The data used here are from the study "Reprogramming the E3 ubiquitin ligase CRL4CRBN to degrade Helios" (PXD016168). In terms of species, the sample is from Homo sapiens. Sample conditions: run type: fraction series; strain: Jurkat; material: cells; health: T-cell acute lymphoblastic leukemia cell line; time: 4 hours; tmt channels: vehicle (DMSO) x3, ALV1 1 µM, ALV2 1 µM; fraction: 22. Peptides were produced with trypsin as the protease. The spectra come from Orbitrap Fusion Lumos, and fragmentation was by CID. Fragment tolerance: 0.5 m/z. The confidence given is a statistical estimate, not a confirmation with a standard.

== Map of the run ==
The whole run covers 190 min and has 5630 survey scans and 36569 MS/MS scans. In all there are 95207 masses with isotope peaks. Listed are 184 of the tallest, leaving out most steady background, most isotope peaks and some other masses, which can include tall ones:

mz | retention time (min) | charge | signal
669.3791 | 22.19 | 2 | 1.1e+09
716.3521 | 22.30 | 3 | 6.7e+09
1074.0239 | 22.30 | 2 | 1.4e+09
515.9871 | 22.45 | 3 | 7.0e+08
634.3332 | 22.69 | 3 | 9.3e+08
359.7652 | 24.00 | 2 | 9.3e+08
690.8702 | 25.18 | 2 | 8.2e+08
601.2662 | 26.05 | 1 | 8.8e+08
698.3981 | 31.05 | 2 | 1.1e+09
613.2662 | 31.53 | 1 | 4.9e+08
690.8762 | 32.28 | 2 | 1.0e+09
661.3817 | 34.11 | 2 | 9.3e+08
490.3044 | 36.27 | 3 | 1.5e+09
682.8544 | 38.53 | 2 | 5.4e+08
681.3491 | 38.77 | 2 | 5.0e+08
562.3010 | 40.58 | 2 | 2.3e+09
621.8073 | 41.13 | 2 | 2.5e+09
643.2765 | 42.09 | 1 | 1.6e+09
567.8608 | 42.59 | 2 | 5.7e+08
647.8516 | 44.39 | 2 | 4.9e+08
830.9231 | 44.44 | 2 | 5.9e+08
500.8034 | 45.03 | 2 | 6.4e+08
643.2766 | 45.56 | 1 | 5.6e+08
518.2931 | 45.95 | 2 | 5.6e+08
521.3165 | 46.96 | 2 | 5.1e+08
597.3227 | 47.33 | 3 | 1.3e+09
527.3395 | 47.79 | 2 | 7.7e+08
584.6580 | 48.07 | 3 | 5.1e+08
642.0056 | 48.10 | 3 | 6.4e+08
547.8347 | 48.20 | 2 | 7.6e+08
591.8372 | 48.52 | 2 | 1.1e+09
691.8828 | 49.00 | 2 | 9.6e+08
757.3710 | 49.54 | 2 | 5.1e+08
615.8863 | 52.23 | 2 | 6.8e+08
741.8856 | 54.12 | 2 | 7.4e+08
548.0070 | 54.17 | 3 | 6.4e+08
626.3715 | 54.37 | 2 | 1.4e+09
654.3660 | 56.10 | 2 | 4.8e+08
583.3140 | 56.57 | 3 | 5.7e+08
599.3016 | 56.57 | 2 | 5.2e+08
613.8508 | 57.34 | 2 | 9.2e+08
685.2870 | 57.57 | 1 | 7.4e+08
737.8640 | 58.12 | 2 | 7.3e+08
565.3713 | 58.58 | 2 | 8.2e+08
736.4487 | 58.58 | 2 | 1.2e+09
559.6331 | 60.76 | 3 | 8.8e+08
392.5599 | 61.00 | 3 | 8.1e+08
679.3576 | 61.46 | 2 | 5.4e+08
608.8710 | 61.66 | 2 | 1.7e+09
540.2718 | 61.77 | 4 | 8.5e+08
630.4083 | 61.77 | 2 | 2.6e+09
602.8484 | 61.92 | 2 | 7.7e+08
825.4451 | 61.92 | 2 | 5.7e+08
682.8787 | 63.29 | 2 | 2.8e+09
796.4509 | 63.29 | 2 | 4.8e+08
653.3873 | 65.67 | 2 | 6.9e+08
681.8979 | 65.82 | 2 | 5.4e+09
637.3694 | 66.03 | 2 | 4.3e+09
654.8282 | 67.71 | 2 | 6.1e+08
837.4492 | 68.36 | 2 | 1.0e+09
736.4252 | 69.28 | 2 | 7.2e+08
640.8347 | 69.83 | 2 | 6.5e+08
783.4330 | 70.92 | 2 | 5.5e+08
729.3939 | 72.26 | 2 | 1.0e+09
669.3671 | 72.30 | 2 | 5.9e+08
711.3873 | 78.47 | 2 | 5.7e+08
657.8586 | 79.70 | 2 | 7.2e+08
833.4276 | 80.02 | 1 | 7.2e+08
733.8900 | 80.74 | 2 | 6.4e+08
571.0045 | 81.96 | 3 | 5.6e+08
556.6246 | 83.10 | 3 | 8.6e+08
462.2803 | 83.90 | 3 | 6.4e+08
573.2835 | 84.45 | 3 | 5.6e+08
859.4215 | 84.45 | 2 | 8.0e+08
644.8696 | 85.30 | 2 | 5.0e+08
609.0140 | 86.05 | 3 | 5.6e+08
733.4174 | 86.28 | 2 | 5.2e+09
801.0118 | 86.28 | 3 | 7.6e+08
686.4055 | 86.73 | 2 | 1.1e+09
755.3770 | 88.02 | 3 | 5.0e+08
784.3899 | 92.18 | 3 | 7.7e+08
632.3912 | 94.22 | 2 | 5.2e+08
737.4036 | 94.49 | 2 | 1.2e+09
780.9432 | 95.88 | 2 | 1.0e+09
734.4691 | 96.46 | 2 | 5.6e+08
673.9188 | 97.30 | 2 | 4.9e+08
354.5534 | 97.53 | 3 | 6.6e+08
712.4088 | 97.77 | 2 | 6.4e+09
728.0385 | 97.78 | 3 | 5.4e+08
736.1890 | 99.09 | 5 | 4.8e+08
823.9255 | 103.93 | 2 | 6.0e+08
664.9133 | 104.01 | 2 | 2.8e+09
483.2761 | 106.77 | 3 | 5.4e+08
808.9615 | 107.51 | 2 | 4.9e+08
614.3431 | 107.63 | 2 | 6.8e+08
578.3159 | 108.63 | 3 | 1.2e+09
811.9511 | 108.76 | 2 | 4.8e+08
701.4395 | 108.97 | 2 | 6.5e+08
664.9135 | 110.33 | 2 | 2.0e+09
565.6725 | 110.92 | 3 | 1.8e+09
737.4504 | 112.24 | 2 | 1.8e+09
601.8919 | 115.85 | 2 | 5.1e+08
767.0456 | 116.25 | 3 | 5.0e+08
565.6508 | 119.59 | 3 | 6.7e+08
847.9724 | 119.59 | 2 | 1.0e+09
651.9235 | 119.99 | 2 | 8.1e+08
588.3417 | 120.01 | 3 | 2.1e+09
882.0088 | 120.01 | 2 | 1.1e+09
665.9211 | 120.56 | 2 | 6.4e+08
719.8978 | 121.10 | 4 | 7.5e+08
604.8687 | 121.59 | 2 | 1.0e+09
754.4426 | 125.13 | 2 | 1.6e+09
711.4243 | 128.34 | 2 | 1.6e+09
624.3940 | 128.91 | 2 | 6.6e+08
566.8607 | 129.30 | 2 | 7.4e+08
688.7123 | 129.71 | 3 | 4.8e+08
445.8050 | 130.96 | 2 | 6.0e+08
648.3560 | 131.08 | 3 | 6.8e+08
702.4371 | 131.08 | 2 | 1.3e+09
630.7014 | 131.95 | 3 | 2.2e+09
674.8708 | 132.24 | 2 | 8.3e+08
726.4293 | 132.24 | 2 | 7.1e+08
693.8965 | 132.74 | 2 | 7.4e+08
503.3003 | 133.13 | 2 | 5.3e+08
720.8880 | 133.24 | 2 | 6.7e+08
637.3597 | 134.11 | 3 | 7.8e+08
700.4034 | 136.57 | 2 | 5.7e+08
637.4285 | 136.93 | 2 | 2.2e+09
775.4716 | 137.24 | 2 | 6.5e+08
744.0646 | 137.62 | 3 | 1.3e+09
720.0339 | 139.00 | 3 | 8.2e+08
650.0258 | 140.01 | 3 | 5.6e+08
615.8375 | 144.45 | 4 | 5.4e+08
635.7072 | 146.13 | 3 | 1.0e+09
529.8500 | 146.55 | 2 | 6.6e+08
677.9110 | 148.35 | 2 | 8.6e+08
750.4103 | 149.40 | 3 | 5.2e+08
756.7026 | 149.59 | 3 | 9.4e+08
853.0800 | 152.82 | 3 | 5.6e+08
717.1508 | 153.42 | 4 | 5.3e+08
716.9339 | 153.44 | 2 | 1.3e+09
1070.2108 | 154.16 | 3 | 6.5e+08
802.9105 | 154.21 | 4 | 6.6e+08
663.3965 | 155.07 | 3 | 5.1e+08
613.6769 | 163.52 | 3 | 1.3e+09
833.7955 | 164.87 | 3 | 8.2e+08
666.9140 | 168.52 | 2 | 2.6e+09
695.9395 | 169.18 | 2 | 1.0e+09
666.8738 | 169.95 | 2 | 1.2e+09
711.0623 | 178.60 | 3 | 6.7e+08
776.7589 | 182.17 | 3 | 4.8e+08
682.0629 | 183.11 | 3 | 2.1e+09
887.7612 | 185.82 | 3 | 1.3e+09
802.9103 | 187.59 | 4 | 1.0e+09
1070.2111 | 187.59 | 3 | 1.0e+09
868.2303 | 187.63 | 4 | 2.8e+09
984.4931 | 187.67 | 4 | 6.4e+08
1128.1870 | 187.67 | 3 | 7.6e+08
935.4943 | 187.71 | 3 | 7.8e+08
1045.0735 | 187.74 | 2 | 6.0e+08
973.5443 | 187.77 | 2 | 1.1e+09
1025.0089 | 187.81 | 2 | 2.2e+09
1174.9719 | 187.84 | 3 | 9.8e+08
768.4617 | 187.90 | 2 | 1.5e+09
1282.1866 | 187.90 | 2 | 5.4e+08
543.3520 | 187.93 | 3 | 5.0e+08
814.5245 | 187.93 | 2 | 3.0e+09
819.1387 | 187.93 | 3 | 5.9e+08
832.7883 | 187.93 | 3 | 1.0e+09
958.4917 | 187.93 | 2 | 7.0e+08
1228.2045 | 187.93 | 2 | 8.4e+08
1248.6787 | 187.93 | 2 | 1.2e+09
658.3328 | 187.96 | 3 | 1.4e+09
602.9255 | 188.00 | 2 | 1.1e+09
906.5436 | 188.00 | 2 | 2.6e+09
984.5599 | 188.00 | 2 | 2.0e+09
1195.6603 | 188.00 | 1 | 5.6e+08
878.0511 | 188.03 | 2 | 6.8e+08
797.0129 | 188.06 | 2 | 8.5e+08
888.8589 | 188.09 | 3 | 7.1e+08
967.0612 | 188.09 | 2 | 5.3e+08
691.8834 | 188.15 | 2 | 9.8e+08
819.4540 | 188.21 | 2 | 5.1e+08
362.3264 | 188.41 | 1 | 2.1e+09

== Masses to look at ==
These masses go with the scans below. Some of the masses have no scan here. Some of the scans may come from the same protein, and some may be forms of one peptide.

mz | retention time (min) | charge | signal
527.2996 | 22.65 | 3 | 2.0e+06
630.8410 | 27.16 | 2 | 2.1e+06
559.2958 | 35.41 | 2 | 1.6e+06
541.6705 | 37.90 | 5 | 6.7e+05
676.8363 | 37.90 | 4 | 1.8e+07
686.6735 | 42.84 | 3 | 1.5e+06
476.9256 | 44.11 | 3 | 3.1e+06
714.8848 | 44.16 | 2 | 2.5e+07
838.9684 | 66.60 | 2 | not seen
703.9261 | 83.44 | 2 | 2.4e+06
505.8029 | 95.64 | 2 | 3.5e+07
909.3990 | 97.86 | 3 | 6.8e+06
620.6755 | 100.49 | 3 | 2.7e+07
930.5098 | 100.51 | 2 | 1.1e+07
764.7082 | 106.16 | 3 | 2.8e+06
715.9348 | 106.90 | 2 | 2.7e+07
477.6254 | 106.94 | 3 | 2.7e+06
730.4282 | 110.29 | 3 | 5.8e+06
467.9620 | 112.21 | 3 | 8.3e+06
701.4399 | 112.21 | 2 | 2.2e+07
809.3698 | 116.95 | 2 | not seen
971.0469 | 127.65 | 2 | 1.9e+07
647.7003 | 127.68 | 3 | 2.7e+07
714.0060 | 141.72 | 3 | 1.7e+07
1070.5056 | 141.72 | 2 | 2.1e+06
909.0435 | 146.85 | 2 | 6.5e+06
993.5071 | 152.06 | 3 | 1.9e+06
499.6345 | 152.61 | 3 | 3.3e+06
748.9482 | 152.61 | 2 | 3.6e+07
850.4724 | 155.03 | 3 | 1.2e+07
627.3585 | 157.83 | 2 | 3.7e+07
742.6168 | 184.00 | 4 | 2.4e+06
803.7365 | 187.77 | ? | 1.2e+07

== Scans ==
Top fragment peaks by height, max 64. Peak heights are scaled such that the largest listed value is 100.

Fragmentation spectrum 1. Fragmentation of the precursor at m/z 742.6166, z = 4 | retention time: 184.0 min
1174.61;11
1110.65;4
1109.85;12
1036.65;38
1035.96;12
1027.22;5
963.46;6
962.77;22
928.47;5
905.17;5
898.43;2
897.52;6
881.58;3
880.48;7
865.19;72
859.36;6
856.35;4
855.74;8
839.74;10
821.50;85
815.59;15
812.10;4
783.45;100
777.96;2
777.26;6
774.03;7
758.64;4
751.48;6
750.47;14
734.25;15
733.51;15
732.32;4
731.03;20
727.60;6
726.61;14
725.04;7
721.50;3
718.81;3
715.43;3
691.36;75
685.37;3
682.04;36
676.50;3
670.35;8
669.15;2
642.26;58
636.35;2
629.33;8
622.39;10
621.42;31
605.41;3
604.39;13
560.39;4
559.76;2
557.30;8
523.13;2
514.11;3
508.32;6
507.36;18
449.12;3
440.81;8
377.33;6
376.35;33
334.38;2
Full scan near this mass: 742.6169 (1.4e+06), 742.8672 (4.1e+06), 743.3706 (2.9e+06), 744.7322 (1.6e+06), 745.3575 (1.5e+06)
Shortlist:
1) (+229.16)-DLVQLTHYHDPEMDFFENMK(+229.16) (high)
From: Small subunit processome component 20 homolog (UTP20, O75691)
Labelled peaks:
ion	m/z
y1	376.35
y1 13C	377.33
y2	507.36
y2 13C	508.32
y3-NH3	604.39
y3-NH3 13C	605.41
y3	621.42
y3 13C	622.39
b14+++	642.26
b4	685.37
b15+++	691.36
b10++	726.61
y4-NH3	733.51
y4	750.47
y4 13C	751.48
b17+++	783.45
b18+++	821.50
b12++	839.74
b19+++	865.19
y5-NH3	880.48
y5	897.52
y5 13C	898.43
b13++	905.17
b14++	962.77
b15++	1035.96
b7	1036.65
b16++	1109.85

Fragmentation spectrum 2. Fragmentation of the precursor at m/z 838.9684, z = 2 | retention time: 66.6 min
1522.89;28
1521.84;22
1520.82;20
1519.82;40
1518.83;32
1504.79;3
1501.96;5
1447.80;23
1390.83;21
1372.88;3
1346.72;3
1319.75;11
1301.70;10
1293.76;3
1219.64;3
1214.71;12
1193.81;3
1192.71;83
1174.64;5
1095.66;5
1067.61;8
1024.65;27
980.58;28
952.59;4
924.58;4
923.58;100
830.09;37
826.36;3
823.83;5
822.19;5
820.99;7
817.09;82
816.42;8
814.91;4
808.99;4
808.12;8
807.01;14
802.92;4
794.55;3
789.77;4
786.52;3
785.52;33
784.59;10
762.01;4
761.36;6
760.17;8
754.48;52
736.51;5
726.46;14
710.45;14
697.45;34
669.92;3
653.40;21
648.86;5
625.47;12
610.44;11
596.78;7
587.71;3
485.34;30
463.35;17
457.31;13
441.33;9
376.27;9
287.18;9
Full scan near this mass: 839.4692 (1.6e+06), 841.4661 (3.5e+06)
Shortlist:
1) (+229.16)-GPTPATPESFSK(+229.16) (high)
From: Centromere protein F (CENPF, P49454)
Labelled peaks:
ion	m/z
b1	287.18
y1	376.27
a3	457.31
y2	463.35
b3	485.34
y9++	596.78
y3	610.44
a5	625.47
b5	653.40
y4	697.45
a6	726.46
b6-H2O	736.51
b6	754.48
y5	826.36
p-H2O++	830.09
y6	923.58
y6 13C	924.58
a8	952.59
b8	980.58
y7	1024.65
b9	1067.61
y8	1095.66
y9-H2O	1174.64
y9	1192.71
y9 13C	1193.81
b10	1214.71
y10	1293.76
b11	1301.70
y11-H2O	1372.88
y11	1390.83

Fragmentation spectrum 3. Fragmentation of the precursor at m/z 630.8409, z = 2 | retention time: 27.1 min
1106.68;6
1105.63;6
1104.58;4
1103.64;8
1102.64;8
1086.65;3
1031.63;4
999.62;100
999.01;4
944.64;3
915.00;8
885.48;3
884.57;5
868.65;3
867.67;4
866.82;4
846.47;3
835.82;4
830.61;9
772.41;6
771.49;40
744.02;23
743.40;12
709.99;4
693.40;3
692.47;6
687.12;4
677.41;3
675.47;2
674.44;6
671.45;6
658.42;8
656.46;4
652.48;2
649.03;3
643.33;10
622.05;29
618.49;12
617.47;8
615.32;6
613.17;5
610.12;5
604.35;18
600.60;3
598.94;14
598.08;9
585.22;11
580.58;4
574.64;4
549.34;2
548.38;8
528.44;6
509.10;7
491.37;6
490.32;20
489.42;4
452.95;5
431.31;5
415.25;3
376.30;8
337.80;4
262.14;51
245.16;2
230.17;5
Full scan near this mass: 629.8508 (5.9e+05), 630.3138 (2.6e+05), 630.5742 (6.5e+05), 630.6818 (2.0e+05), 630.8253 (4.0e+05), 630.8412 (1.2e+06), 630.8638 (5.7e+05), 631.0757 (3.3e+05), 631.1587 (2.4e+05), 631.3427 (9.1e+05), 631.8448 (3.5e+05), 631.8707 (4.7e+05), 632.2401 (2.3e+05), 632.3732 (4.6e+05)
Shortlist:
1) (+229.16)-GQLQDLDSR (high)
From: RAS protein activator like-3 (RASAL3, Q86YV0)
Labelled peaks:
ion	m/z
y2-NH3	245.16
y2	262.14
b2	415.25
y4	490.32
y4 13C	491.37
b3	528.44
p-H2O++	622.05
b4	656.46
a5	743.40
b5	771.49
b5 13C	772.41
y7	846.47
b6	884.57
b6 13C	885.48
b7	999.62
b8	1086.65

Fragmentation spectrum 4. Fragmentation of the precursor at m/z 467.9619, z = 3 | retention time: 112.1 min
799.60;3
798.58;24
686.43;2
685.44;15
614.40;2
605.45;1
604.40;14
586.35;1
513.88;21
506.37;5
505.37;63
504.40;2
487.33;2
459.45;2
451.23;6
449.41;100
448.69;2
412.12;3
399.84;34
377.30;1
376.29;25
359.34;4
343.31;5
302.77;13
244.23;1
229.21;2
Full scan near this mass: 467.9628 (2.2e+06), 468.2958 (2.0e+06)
Shortlist:
1) (+229.16)-ALEAALVEK(+229.16) (high)
From: Centromere protein F (CENPF, P49454)
Labelled peaks:
ion	m/z
y3++	302.77
b5++	343.31
y1	376.29
y1 13C	377.30
b6++	399.84
b7++	449.41
y2-H2O	487.33
y2	505.37
y2 13C	506.37
b8++	513.88
y3	604.40
y3 13C	605.45
b4	614.40
b5	685.44
b5 13C	686.43
b6	798.58
b6 13C	799.60

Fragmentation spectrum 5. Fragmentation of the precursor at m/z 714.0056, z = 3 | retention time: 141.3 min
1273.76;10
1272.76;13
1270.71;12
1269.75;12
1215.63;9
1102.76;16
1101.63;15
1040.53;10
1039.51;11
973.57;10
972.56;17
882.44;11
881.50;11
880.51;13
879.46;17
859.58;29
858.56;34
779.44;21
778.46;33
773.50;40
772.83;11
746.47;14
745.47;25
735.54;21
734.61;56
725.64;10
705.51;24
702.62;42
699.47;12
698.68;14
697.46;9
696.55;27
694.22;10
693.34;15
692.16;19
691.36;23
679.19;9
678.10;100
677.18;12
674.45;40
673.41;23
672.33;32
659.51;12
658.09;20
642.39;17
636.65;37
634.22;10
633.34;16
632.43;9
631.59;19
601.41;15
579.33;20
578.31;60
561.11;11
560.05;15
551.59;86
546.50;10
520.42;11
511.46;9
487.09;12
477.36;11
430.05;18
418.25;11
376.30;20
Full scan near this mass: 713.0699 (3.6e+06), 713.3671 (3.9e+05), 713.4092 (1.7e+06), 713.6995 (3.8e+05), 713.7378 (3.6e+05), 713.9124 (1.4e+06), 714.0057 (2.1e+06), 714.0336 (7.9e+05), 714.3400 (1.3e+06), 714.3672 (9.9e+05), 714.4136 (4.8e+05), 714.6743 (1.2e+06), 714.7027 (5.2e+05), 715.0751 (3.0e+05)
Shortlist:
1) (+229.16)-LEC(+57.02)LLNEC(+57.02)TSLC(+57.02)ENR (high)
From: Centromere protein F (CENPF, P49454)
Labelled peaks:
ion	m/z
y3	418.25
y8++	520.42
b7++	551.59
y4	578.31
y4 13C	579.33
b8++	631.59
y5	691.36
y11++	698.68
b10++	725.64
b4	745.47
b4 13C	746.47
y6	778.46
y6 13C	779.44
b5	858.56
y7	879.46
b6	972.56
b6 13C	973.57
y8	1039.51
b7	1101.63

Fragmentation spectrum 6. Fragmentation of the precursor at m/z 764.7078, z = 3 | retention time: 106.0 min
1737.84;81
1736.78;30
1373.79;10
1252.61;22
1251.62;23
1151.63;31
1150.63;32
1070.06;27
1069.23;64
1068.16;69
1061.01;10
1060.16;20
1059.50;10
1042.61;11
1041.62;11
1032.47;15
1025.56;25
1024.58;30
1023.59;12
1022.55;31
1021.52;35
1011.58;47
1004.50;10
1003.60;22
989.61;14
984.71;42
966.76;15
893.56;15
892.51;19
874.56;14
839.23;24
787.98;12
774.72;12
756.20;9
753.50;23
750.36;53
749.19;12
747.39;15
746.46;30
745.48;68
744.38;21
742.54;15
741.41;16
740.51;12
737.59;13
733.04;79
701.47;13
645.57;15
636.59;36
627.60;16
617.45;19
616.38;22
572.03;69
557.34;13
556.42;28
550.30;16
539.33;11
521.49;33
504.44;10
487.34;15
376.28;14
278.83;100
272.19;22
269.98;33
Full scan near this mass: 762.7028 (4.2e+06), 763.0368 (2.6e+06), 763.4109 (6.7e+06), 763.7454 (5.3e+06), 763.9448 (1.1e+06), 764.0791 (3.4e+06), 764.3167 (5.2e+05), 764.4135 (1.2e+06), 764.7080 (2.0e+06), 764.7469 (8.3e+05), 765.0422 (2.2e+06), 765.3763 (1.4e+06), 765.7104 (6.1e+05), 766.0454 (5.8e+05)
Shortlist:
1) (+229.16)-GSLEEFEETPWSDQRPR (high)
From: Zinc finger CCCH domain-containing protein 3 (ZC3H3, Q8IXZ2)
Labelled peaks:
ion	m/z
y2	272.19
y4++	278.83
b3	487.34
y8++	521.49
y4-NH3	539.33
y4	556.42
y4 13C	557.34
y9++	572.03
b4	616.38
y10-H2O++	627.60
y10++	636.59
y6-H2O	740.51
y6-NH3	741.41
b5	745.48
b5 13C	746.46
y12++	774.72
y13++	839.23
b6-H2O	874.56
b6	892.51
b7-H2O or y16++	1003.60
b7	1021.52
y8-NH3	1024.58
y8-NH3 13C	1025.56
y8	1041.62
b16++	1059.50
b8	1150.63
b9	1251.62
b9 13C	1252.61
b13	1736.78

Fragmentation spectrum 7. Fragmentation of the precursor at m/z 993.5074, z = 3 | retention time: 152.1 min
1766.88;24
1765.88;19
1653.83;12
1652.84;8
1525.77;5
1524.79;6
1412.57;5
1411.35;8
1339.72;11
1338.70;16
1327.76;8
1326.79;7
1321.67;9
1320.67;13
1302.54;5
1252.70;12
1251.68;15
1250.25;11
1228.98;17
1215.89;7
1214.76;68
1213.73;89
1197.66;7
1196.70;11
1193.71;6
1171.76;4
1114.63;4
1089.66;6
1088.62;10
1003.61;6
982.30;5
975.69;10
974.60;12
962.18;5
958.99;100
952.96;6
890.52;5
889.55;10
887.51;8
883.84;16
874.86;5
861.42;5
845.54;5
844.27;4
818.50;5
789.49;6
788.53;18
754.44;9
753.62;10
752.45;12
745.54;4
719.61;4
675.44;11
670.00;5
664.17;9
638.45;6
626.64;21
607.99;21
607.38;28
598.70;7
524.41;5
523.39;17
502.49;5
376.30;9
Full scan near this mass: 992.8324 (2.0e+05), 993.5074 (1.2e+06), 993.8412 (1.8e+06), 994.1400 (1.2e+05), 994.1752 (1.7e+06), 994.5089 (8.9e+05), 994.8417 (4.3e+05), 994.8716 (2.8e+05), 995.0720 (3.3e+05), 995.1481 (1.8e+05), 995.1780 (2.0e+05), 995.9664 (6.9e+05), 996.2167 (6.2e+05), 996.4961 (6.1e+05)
Shortlist:
1) (+229.16)-SETGALGENYSWQIPINHNDFK(+229.16) (high)
From: Protein mono-ADP-ribosyltransferase PARP9 (PARP9, Q8IXQ6)
Labelled peaks:
ion	m/z
y1	376.30
y6++	502.49
y2	523.39
y2 13C	524.41
y8++	607.38
b10++	626.64
y3	638.45
y9++	664.17
b11++	670.00
b5	675.44
y4	752.45
b6	788.53
b6 13C	789.49
b7	845.54
b14++	883.84
y5	889.55
y5 13C	890.52
b8	974.60
y6	1003.61
b9	1088.62
b9 13C	1089.66
y8-NH3	1196.70
y8-NH3 13C	1197.66
y8	1213.73
y8 13C	1214.76
b20++	1228.98
b10	1251.68
b10 13C	1252.70
b11-H2O	1320.67
b11-H2O 13C	1321.67
y9	1326.79
y9 13C	1327.76
b11	1338.70
b11 13C	1339.72
b12	1524.79
b12 13C	1525.77
b13	1652.84
b14	1765.88
b14 13C	1766.88

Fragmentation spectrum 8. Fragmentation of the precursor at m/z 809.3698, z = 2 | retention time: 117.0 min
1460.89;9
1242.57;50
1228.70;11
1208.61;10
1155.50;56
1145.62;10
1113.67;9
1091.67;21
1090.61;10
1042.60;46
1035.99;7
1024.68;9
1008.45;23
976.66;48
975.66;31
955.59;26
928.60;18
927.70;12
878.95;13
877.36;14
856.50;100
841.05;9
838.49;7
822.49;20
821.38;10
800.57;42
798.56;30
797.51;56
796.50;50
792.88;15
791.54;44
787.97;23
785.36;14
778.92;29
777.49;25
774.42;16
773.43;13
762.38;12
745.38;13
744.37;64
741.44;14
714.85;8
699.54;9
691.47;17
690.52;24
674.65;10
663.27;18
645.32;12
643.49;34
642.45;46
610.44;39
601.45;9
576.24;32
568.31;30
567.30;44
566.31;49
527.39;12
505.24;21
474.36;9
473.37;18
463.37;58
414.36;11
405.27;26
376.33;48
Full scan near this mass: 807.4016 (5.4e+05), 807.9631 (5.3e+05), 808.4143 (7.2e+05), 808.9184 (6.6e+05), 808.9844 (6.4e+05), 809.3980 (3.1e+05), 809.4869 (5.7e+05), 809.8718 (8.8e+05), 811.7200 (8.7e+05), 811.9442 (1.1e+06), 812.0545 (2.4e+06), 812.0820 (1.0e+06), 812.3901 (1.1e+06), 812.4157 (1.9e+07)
Shortlist:
1) (+42.01)-M(+15.99)EADASVDMFSK(+229.16) (high)
From: Thioredoxin domain-containing protein 9 (TXNDC9, O14530)
Labelled peaks:
ion	m/z
y1	376.33
y2	463.37
b4	505.24
b5	576.24
y3	610.44
b6-H2O	645.32
b6	663.27
y11++	714.85
y4	741.44
b7-H2O	744.37
b7-H2O 13C	745.38
b7	762.38
p-H2O++	800.57
y5-H2O	838.49
y5	856.50
b8	877.36
y6	955.59
b9	1008.45
y7	1042.60
y8	1113.67
b10	1155.50
y9	1228.70
b11	1242.57

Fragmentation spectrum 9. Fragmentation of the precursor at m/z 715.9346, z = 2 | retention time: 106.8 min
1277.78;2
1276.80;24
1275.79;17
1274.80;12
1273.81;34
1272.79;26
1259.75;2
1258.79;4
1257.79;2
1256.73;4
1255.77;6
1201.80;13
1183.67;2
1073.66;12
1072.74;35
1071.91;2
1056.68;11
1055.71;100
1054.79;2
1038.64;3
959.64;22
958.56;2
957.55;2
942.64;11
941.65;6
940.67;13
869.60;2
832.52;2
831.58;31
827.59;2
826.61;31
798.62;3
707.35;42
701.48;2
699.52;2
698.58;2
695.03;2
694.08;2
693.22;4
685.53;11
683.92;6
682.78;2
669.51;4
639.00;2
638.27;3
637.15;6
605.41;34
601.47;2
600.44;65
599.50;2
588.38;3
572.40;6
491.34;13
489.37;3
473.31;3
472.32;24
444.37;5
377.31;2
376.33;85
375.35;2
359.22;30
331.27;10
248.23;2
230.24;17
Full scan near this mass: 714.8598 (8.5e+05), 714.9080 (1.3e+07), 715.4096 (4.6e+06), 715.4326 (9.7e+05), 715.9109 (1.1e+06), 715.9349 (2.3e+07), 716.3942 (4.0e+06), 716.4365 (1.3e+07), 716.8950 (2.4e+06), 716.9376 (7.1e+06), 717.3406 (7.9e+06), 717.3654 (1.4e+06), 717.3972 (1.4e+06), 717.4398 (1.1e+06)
Shortlist:
1) (+229.16)-ELQLLNDK(+229.16) (high)
From: Centromere protein F (CENPF, P49454)
Labelled peaks:
ion	m/z
a1	331.27
b1	359.22
y1	376.33
y1 13C	377.31
a2	444.37
b2	472.32
y2	491.34
a3	572.40
y3-NH3	588.38
b3	600.44
b3 13C	601.47
y3	605.41
a4	685.53
p-H2O++	707.35
a5	798.62
b5	826.61
b5 13C	827.59
y5	831.58
y5 13C	832.52
b6	940.67
y6-NH3	942.64
y6	959.64
b7-NH3	1038.64
b7	1055.71
b7 13C	1056.68
y7	1072.74
y7 13C	1073.66

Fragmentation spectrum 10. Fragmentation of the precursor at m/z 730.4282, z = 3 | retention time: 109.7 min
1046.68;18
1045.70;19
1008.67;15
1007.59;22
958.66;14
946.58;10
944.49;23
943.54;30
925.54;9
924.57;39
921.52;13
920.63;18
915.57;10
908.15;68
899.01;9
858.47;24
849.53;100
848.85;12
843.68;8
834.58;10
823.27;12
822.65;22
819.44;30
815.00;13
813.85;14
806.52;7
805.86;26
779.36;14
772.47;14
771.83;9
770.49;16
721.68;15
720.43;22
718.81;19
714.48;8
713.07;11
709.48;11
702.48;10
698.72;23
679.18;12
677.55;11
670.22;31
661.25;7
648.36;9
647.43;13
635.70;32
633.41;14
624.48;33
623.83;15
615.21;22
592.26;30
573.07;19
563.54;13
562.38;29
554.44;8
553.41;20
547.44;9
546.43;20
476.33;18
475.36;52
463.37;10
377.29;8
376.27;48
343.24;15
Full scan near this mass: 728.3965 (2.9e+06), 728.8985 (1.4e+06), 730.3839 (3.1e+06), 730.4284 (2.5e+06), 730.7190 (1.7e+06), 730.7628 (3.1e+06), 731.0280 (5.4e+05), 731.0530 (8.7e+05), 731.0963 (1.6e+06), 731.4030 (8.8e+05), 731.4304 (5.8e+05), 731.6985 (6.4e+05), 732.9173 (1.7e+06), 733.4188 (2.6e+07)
Shortlist:
1) (+229.16)-LPLPPAQVHSSLSAGEK(+229.16) (high)
From: RAS protein activator like-3 (RASAL3, Q86YV0)
Labelled peaks:
ion	m/z
b1	343.24
y1	376.27
y1 13C	377.29
b3	553.41
b3 13C	554.44
y3	562.38
y3 13C	563.54
y9++	573.07
y4	633.41
b10++	635.70
b11++	679.18
y5	720.43
y14++	819.44
y7	920.63
y7 13C	921.52
b7	946.58
y8	1007.59
y8 13C	1008.67
b8	1045.70

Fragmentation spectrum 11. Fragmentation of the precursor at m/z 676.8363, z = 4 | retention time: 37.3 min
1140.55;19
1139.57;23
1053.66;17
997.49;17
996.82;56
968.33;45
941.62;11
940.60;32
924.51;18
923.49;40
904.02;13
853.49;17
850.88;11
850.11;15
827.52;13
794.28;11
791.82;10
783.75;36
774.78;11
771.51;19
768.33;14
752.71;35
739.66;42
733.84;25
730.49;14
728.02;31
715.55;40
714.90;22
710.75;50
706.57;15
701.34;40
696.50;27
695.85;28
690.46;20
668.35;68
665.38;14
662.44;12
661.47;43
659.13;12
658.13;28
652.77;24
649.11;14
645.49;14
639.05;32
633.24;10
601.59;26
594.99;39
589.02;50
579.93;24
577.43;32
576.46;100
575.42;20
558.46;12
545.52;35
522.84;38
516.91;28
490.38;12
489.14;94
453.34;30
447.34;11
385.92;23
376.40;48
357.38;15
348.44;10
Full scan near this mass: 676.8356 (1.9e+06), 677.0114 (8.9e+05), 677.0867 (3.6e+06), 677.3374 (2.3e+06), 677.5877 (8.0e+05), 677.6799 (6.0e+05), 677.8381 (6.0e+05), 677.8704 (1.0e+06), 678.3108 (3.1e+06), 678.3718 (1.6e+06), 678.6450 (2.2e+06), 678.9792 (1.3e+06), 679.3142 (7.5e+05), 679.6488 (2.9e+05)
Shortlist:
1) (+229.16)-AGSSEFDSEHNLTSNEGHSLK(+229.16) (high)
From: RAS protein activator like-3 (RASAL3, Q86YV0)
Labelled peaks:
ion	m/z
y4++	357.38
y1	376.40
y5++	385.92
y2	489.14
y12+++	522.84
y3-H2O	558.46
y3	576.46
y3 13C	577.43
y14+++	594.99
y9++	601.59
b10++	639.05
y10++	658.13
b5	661.47
b5 13C	662.44
b11++	695.85
b18+++	710.75
y11++	714.90
b19+++	739.66
b12++	752.71
y12++	783.75
b7	923.49
b7 13C	924.51
b16++	968.33
b17++	996.82
b9	1139.57
b9 13C	1140.55

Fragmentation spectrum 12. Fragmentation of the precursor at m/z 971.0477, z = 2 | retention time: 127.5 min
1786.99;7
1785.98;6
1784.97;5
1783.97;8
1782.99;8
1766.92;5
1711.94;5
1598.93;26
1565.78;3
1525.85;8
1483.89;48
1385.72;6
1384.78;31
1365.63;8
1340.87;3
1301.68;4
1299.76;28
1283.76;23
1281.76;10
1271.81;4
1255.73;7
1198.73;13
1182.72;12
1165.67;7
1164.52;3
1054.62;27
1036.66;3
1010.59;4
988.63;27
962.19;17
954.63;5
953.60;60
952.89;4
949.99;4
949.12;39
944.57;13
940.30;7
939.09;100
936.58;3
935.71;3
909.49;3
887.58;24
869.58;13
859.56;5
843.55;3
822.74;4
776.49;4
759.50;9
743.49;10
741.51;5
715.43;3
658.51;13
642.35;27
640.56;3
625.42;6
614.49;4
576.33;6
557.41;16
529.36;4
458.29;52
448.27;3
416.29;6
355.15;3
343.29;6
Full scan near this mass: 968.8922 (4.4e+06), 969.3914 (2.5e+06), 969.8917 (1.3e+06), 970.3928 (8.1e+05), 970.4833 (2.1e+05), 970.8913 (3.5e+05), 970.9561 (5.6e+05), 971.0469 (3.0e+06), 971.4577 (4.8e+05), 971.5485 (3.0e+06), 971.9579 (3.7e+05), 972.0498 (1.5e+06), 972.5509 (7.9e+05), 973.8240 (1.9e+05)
Shortlist:
1) (+229.16)-LDVTTQTPLTPEQLR (high)
From: Alanine--tRNA ligase, mitochondrial (AARS2, Q5JTZ9)
Labelled peaks:
ion	m/z
b1	343.29
y3	416.29
b2	458.29
a3	529.36
b3	557.41
y5-NH3	625.42
b4-H2O	640.56
y5	642.35
b4	658.51
b5-H2O	741.51
y6	743.49
b5	759.50
a6	859.56
b6-H2O	869.58
b6	887.58
y8-H2O	935.71
y8-NH3	936.58
y8	953.60
y8 13C	954.63
p-H2O++	962.19
b7	988.63
y9-H2O	1036.66
y9	1054.62
y10-NH3	1165.67
y10	1182.72
b9	1198.73
a10	1271.81
b10-H2O	1281.76
y11	1283.76
b10	1299.76
y12	1384.78
y12 13C	1385.72
y13	1483.89
b12	1525.85
y14	1598.93
b14	1766.92

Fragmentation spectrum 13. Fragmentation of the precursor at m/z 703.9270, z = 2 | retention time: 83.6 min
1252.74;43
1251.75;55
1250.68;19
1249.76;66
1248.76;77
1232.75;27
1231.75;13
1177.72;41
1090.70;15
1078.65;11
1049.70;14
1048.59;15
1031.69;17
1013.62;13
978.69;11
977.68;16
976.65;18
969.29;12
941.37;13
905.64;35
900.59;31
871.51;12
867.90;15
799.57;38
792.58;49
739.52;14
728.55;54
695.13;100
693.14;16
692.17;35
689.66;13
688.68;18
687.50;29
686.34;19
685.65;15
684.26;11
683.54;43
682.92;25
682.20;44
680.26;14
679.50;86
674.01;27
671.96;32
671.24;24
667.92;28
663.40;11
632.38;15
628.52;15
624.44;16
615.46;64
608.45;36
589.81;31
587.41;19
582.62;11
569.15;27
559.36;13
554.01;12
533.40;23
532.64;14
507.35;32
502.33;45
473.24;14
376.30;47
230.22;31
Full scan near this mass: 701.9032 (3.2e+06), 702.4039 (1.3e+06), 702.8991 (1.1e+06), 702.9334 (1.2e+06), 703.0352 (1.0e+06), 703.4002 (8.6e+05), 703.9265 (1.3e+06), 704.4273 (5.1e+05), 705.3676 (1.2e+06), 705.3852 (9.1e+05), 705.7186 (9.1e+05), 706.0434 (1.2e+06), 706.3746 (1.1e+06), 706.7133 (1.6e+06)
Shortlist:
1) (+229.16)-SGQLIATMK(+229.16) (high)
From: Elongation factor-like GTPase 1 (EFL1, Q7Z2Z2)
Labelled peaks:
ion	m/z
y1	376.30
b3	502.33
y2	507.35
a4	587.41
y3	608.45
b4	615.46
y4	679.50
p-H2O++	695.13
b5	728.55
y5	792.58
b6	799.57
b7	900.59
y6	905.64
b8-H2O	1013.62
b8	1031.69
y8	1090.70

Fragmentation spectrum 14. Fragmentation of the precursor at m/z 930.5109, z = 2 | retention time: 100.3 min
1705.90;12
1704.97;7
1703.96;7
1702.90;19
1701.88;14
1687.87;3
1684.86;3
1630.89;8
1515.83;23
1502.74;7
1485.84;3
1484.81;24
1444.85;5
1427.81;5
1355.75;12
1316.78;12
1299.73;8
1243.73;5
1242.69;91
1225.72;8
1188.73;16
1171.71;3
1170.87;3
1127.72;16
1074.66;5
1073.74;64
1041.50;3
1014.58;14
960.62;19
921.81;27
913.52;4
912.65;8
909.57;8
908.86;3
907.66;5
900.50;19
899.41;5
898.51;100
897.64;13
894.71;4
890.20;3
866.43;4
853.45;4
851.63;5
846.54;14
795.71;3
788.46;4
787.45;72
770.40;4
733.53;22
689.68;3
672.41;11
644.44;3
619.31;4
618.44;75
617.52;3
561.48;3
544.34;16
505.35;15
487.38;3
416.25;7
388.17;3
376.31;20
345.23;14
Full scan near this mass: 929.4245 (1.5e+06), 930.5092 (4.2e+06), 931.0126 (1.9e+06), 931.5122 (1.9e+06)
Shortlist:
1) (+229.16)-DAQQDLNLDIEK(+229.16) (high)
From: Centromere protein F (CENPF, P49454)
Labelled peaks:
ion	m/z
b1	345.23
y1	376.31
a2	388.17
b2	416.25
y2-H2O	487.38
y2	505.35
b3	544.34
y3	618.44
y3 13C	619.31
a4	644.44
b4	672.41
y4	733.53
b5-NH3	770.40
b5	787.45
b5 13C	788.46
y5	846.54
b6	900.50
p-H2O++	921.81
y6	960.62
b7	1014.58
y7	1073.74
y7 13C	1074.66
b8	1127.72
y8-NH3	1171.71
y8	1188.73
b9-NH3	1225.72
b9	1242.69
b9 13C	1243.73
y9-NH3	1299.73
y9	1316.78
b10	1355.75
y10-NH3	1427.81
y10	1444.85
b11	1484.81
b11 13C	1485.84
y11	1515.83

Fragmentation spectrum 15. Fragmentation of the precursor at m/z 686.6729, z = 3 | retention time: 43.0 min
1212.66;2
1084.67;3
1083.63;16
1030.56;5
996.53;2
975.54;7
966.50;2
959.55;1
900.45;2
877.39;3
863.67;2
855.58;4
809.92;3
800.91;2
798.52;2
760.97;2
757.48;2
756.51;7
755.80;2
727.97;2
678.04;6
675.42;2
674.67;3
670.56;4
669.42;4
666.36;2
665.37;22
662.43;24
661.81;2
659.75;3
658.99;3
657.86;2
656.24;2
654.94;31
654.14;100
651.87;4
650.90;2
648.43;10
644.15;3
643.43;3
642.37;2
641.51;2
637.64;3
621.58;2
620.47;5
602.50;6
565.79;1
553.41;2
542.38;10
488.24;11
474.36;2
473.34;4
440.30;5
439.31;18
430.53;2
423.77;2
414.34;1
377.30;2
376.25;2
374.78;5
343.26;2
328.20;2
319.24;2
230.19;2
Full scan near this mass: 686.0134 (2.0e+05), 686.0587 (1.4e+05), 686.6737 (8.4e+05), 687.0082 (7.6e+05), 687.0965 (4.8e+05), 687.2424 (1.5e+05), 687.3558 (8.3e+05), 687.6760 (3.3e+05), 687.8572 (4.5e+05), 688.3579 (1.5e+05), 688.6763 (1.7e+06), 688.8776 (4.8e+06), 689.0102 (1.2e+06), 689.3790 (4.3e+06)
Shortlist:
1) (+229.16)-ALS(+79.97)HQEPMVSTQPAPR (fairly high)
From: RAS protein activator like-3 (RASAL3, Q86YV0)
Labelled peaks:
ion	m/z
y3	343.26
b5-H3PO4++	374.78
b6-H3PO4++	439.31
b6++ or b7-H3PO4++	488.24
y10++	542.38
b8++	602.50
b4-H3PO4	620.47
b4-H3PO4 13C	621.58
b9++	651.87
p-H3PO4+++	654.14
y6	669.42
y7	756.51
y7 13C	757.48
b12-H3PO4++	760.97
y8	855.58
b6	975.54
y10	1083.63
y10 13C	1084.67
y11	1212.66

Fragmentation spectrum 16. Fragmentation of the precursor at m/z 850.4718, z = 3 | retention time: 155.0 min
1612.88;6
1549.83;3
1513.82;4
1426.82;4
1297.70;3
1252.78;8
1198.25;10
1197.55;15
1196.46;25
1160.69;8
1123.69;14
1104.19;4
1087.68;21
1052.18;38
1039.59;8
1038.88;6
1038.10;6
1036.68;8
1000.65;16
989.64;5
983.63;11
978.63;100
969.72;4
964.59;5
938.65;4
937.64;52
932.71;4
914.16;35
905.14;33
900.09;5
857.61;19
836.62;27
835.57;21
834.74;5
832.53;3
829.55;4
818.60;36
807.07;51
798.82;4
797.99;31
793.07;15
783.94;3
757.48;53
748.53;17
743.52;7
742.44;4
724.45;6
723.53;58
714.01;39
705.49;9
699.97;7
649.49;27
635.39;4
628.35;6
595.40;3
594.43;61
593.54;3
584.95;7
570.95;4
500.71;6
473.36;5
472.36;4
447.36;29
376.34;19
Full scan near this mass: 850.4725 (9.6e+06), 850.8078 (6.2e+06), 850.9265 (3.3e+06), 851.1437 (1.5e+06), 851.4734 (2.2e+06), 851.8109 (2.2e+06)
Shortlist:
1) (+229.16)-LERPFQPAEESVTLEFAK(+229.16) (high)
From: RAB6-interacting golgin (GORAB, Q5T7V8)
Labelled peaks:
ion	m/z
y1	376.34
y2	447.36
b2	472.36
b8++	584.95
y3	594.43
y3 13C	595.40
b3	628.35
b9++	649.49
b10++	714.01
y4	723.53
y4 13C	724.45
b11-H2O++	748.53
b11++	757.48
b12-H2O++	797.99
b12++	807.07
y5-H2O	818.60
y5	836.62
b13++	857.61
b14-H2O++	905.14
b14++	914.16
y6	937.64
y6 13C	938.65
b15-H2O++	969.72
b15++	978.63
b6-NH3	983.63
b6	1000.65
y7	1036.68
y16++	1039.59
b16++	1052.18
b17++	1087.68
y17++	1104.19
y8	1123.69
y9	1252.78
b9	1297.70
b10	1426.82
b11	1513.82
y12	1549.83
b12	1612.88

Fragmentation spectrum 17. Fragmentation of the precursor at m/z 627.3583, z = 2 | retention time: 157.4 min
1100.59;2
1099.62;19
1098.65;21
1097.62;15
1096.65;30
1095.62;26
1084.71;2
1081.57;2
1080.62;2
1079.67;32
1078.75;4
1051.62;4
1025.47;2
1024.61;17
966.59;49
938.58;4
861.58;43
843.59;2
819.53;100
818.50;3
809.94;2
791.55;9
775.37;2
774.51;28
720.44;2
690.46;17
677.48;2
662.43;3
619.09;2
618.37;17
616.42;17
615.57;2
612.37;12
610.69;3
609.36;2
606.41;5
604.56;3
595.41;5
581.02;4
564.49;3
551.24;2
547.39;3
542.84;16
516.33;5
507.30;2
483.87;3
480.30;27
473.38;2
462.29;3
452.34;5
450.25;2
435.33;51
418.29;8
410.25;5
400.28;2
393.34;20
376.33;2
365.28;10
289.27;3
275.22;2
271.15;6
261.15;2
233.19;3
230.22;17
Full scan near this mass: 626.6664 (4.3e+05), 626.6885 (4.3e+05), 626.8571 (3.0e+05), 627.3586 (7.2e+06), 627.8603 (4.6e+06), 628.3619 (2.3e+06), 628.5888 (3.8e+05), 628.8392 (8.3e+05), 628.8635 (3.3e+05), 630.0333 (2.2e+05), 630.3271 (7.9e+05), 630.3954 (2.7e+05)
Shortlist:
1) (+229.16)-YSPLEFLR (high)
From: Elongation factor-like GTPase 1 (EFL1, Q7Z2Z2)
Labelled peaks:
ion	m/z
y2-NH3	271.15
a1	365.28
b1	393.34
y3-NH3	418.29
y3	435.33
a2	452.34
b2-H2O	462.29
b2	480.30
y4-NH3	547.39
y4	564.49
p-H2O++	618.37
a4	662.43
y5	677.48
b4	690.46
y6	774.51
y6 13C	775.37
a5	791.55
b5	819.53
y7-H2O	843.59
y7	861.58
a6	938.58
b6	966.59
a7	1051.62
b7	1079.67
b7 13C	1080.62

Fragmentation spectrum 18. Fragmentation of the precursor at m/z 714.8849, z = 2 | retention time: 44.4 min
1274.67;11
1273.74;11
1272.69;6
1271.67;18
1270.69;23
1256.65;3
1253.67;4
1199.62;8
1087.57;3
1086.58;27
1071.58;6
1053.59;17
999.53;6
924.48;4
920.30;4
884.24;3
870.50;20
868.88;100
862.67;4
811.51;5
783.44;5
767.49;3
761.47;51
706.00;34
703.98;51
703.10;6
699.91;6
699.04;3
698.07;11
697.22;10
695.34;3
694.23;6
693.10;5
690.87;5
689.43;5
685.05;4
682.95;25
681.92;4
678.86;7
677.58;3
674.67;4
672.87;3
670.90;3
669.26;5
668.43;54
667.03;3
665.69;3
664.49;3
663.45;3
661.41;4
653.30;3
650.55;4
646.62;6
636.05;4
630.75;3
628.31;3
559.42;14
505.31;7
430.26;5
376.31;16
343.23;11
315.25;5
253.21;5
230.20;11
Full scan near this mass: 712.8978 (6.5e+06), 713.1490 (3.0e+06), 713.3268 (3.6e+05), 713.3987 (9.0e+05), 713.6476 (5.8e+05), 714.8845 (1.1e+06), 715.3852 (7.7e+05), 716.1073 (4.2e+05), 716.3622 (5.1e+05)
Shortlist:
1) (+229.16)-LSESDYEK(+229.16) (high)
From: Centromere protein F (CENPF, P49454)
Labelled peaks:
ion	m/z
a1	315.25
b1	343.23
y1	376.31
b2	430.26
y2	505.31
b3	559.42
b4-H2O	628.31
y3	668.43
y3 13C	669.26
p-H2O++	706.00
b5	761.47
y4	783.44
y5	870.50
b6	924.48
y6	999.53
b7	1053.59
y7	1086.58
y7 13C	1087.57

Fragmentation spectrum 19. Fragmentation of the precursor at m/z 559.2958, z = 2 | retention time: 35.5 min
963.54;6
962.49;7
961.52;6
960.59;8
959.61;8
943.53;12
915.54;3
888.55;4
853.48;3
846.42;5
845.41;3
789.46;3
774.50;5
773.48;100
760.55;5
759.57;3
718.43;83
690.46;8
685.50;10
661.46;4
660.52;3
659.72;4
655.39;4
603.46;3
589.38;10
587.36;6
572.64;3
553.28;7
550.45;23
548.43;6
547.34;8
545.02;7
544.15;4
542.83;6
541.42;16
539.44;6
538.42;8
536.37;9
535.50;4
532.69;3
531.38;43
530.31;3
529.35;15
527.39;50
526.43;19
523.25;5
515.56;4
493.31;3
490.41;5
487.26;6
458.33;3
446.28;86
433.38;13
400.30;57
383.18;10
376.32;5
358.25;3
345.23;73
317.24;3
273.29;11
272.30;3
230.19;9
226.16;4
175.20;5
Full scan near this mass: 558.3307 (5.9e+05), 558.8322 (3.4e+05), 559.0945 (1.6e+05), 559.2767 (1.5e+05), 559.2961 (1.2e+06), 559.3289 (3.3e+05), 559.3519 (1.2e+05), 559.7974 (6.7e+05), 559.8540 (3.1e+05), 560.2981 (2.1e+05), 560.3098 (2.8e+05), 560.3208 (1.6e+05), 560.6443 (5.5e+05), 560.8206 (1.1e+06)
Shortlist:
1) (+229.16)-DPFEPQR (medium)
From: RAB6-interacting golgin (GORAB, Q5T7V8), if the peptide is right
Labelled peaks:
ion	m/z
y1	175.20
a1	317.24
b1	345.23
y3-NH3	383.18
y3	400.30
y4	529.35
y4 13C	530.31
p-H2O++	550.45
b3	589.38
a4	690.46
b4	718.43
y6	773.48
y6 13C	774.50
a6	915.54
b6	943.53

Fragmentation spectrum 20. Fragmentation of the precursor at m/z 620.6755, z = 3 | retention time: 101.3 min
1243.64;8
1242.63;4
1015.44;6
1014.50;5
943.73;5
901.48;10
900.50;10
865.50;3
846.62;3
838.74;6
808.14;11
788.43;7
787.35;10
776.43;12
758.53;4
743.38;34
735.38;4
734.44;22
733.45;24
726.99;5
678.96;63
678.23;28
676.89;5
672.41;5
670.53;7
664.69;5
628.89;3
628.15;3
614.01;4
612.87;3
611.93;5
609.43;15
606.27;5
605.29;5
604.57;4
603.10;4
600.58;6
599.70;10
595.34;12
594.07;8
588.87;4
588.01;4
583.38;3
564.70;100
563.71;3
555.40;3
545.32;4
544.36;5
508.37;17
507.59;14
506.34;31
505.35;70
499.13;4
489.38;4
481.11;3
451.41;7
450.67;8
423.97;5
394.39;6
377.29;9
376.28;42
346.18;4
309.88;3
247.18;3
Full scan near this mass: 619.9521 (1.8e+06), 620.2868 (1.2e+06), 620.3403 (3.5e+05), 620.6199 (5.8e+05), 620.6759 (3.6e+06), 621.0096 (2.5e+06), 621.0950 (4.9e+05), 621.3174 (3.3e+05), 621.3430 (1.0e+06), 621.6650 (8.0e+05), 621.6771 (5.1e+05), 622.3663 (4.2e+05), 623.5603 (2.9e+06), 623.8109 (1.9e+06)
Same neutral mass as scan 14, at another charge. Shared peaks include that scan's b5, b6, b7, b9, y1, y2, y4 and y5.
Shortlist:
1) (+229.16)-DAQQDLNLDIEK(+229.16) (high)
From: Centromere protein F (CENPF, P49454)
Labelled peaks:
ion	m/z
y1	376.28
y1 13C	377.29
y2	505.35
y2 13C	506.34
b7++	507.59
b3	544.36
b8++	564.70
b4	672.41
b10++	678.23
y4	733.45
y11++	758.53
b5	787.35
y5	846.62
b6	900.50
b7	1014.50
b9	1242.63

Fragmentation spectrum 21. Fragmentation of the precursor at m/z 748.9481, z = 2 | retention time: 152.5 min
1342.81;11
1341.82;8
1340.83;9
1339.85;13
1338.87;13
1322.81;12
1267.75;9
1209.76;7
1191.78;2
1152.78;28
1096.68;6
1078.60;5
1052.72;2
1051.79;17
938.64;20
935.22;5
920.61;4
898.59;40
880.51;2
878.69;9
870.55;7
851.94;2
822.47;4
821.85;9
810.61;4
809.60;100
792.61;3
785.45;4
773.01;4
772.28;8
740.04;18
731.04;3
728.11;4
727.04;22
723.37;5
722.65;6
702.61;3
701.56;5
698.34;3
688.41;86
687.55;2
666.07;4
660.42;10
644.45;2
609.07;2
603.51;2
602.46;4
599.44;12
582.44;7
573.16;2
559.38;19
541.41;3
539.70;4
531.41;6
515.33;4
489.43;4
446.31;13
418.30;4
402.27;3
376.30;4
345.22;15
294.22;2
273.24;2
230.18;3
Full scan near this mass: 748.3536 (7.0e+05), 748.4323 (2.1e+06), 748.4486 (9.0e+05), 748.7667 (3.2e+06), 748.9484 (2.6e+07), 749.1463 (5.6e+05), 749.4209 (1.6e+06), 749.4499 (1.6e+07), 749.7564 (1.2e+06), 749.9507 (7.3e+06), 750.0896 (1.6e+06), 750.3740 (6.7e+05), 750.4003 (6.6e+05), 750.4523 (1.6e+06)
Shortlist:
1) (+229.16)-DTLEPLPTILR (high)
From: RAS protein activator like-3 (RASAL3, Q86YV0)
Labelled peaks:
ion	m/z
b1	345.22
a2	418.30
b2	446.31
a3	531.41
b3-H2O	541.41
b3	559.38
y5-NH3	582.44
y5	599.44
a4	660.42
b4	688.41
p-H2O++	740.04
b5	785.45
y7-NH3	792.61
y7	809.60
y7 13C	810.61
a6	870.55
b6-H2O	880.51
b6	898.59
y8-H2O	920.61
y8	938.64
y9	1051.79
y9 13C	1052.72
b8-H2O	1078.60
b8	1096.68
y10	1152.78
b9-H2O	1191.78
b9	1209.76
b10	1322.81

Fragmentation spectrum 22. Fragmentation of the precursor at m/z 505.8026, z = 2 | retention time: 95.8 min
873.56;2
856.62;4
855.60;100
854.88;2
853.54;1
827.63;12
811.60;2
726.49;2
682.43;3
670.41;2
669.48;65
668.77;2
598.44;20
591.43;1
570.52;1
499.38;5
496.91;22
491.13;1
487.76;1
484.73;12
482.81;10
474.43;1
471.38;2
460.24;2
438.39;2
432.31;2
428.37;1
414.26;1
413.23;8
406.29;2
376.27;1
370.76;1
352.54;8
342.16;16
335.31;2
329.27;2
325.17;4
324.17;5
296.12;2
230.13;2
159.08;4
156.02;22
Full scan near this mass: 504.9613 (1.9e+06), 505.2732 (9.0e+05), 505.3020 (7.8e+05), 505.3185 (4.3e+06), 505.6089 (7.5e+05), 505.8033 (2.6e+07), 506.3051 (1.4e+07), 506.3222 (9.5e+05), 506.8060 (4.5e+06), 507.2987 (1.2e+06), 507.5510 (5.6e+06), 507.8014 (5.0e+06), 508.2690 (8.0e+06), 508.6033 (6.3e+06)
Shortlist:
1) (+229.16)-VGIVAWH (high)
From: Coronin-1A (CORO1A, P31146) (or a close relative)
Labelled peaks:
ion	m/z
y1	156.02
immonium W	159.08
y2-H2O	324.17
b1	329.27
y2	342.16
y3	413.23
y3 13C	414.26
p-H2O++	496.91
b3	499.38
b4	598.44
b5	669.48
b5 13C	670.41
y6	682.43
a6	827.63
b6	855.60
b6 13C	856.62

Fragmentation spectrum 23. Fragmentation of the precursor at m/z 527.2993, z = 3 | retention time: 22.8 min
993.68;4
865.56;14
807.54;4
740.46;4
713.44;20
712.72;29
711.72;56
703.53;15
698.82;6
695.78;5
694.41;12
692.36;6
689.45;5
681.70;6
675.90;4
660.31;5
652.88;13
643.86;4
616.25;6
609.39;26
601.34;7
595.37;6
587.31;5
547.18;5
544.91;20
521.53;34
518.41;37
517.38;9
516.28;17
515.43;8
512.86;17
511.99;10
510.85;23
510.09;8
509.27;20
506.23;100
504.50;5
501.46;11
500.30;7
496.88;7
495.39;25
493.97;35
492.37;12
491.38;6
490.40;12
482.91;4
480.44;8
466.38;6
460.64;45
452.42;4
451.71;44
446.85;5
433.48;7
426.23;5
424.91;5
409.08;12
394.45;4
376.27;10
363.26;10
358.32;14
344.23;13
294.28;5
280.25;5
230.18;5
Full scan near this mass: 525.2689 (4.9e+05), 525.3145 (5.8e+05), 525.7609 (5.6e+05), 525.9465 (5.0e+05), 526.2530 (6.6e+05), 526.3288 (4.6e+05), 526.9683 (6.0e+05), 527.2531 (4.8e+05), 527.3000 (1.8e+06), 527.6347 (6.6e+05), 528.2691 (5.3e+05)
Shortlist:
1) (+229.16)-K(+229.16)QPFEESTR (high)
From: DNA endonuclease RBBP8 (RBBP8, Q99708)
Labelled peaks:
ion	m/z
b1++	294.28
b2++	358.32
y3	363.26
y7++	433.48
b4++	480.44
y4	492.37
p-H2O+++	521.53
b5++	544.91
b1	587.31
b6++	609.39
b7++	652.88
b8-H2O++	694.41
b8++	703.53
y7	865.56

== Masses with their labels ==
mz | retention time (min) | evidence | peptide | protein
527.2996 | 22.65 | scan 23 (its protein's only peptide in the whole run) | (+229.16)-K(+229.16)QPFEESTR | RBBP8 (rests on one peptide)
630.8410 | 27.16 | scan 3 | (+229.16)-GQLQDLDSR | RASAL3
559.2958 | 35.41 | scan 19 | (+229.16)-DPFEPQR (uncertain) | GORAB, if the peptide is right
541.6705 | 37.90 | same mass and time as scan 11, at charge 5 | (+229.16)-AGSSEFDSEHNLTSNEGHSLK(+229.16) | RASAL3
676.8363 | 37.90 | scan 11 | (+229.16)-AGSSEFDSEHNLTSNEGHSLK(+229.16) | RASAL3
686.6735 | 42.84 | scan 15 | (+229.16)-ALS(+79.97)HQEPMVSTQPAPR | RASAL3
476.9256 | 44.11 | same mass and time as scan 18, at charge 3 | (+229.16)-LSESDYEK(+229.16) | CENPF
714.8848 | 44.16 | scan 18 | (+229.16)-LSESDYEK(+229.16) | CENPF
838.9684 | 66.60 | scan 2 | (+229.16)-GPTPATPESFSK(+229.16) | CENPF
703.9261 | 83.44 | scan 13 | (+229.16)-SGQLIATMK(+229.16) | EFL1
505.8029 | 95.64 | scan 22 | (+229.16)-VGIVAWH | CORO1A (or a close relative)
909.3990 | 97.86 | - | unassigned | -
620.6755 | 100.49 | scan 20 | (+229.16)-DAQQDLNLDIEK(+229.16) | CENPF
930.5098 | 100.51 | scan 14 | (+229.16)-DAQQDLNLDIEK(+229.16) | CENPF
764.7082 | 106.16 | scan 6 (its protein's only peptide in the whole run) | (+229.16)-GSLEEFEETPWSDQRPR | ZC3H3 (rests on one peptide)
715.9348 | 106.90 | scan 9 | (+229.16)-ELQLLNDK(+229.16) | CENPF
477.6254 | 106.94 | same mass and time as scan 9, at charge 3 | (+229.16)-ELQLLNDK(+229.16) | CENPF
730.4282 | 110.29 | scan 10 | (+229.16)-LPLPPAQVHSSLSAGEK(+229.16) | RASAL3
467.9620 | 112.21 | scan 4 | (+229.16)-ALEAALVEK(+229.16) | CENPF
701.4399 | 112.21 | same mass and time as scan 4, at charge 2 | (+229.16)-ALEAALVEK(+229.16) | CENPF
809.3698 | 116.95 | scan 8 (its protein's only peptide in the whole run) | (+42.01)-M(+15.99)EADASVDMFSK(+229.16) | TXNDC9 (rests on one peptide)
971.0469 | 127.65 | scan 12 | (+229.16)-LDVTTQTPLTPEQLR | AARS2
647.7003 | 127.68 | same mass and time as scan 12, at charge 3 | (+229.16)-LDVTTQTPLTPEQLR | AARS2
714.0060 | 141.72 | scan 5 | (+229.16)-LEC(+57.02)LLNEC(+57.02)TSLC(+57.02)ENR | CENPF
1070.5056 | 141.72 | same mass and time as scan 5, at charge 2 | (+229.16)-LEC(+57.02)LLNEC(+57.02)TSLC(+57.02)ENR | CENPF
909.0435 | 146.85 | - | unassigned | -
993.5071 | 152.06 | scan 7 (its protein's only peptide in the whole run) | (+229.16)-SETGALGENYSWQIPINHNDFK(+229.16) | PARP9 (rests on one peptide)
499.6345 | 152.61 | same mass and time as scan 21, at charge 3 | (+229.16)-DTLEPLPTILR | RASAL3
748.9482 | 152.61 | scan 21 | (+229.16)-DTLEPLPTILR | RASAL3
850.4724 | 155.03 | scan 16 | (+229.16)-LERPFQPAEESVTLEFAK(+229.16) | GORAB
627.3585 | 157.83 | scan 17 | (+229.16)-YSPLEFLR | EFL1
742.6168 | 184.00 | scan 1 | (+229.16)-DLVQLTHYHDPEMDFFENMK(+229.16) | UTP20
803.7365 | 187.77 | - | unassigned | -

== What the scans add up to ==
- Scans 2, 4, 5, 9, 14, 18 and 20: 6 peptides of Centromere protein F (CENPF, P49454). These scans cover residues 912-919, 1053-1067, 1697-1708, 2079-2086, 2092-2100 and 2944-2955 of its 3114 residues.
- Scans 3, 10, 11, 15 and 21: 5 peptides of RAS protein activator like-3 (RASAL3, Q86YV0). These scans cover residues 49-64, 724-734, 750-766, 931-939 and 942-962 of its 1011 residues.
- Scans 13 and 17: 2 peptides of Elongation factor-like GTPase 1 (EFL1, Q7Z2Z2). These scans cover residues 529-536 and 958-966 of its 1120 residues.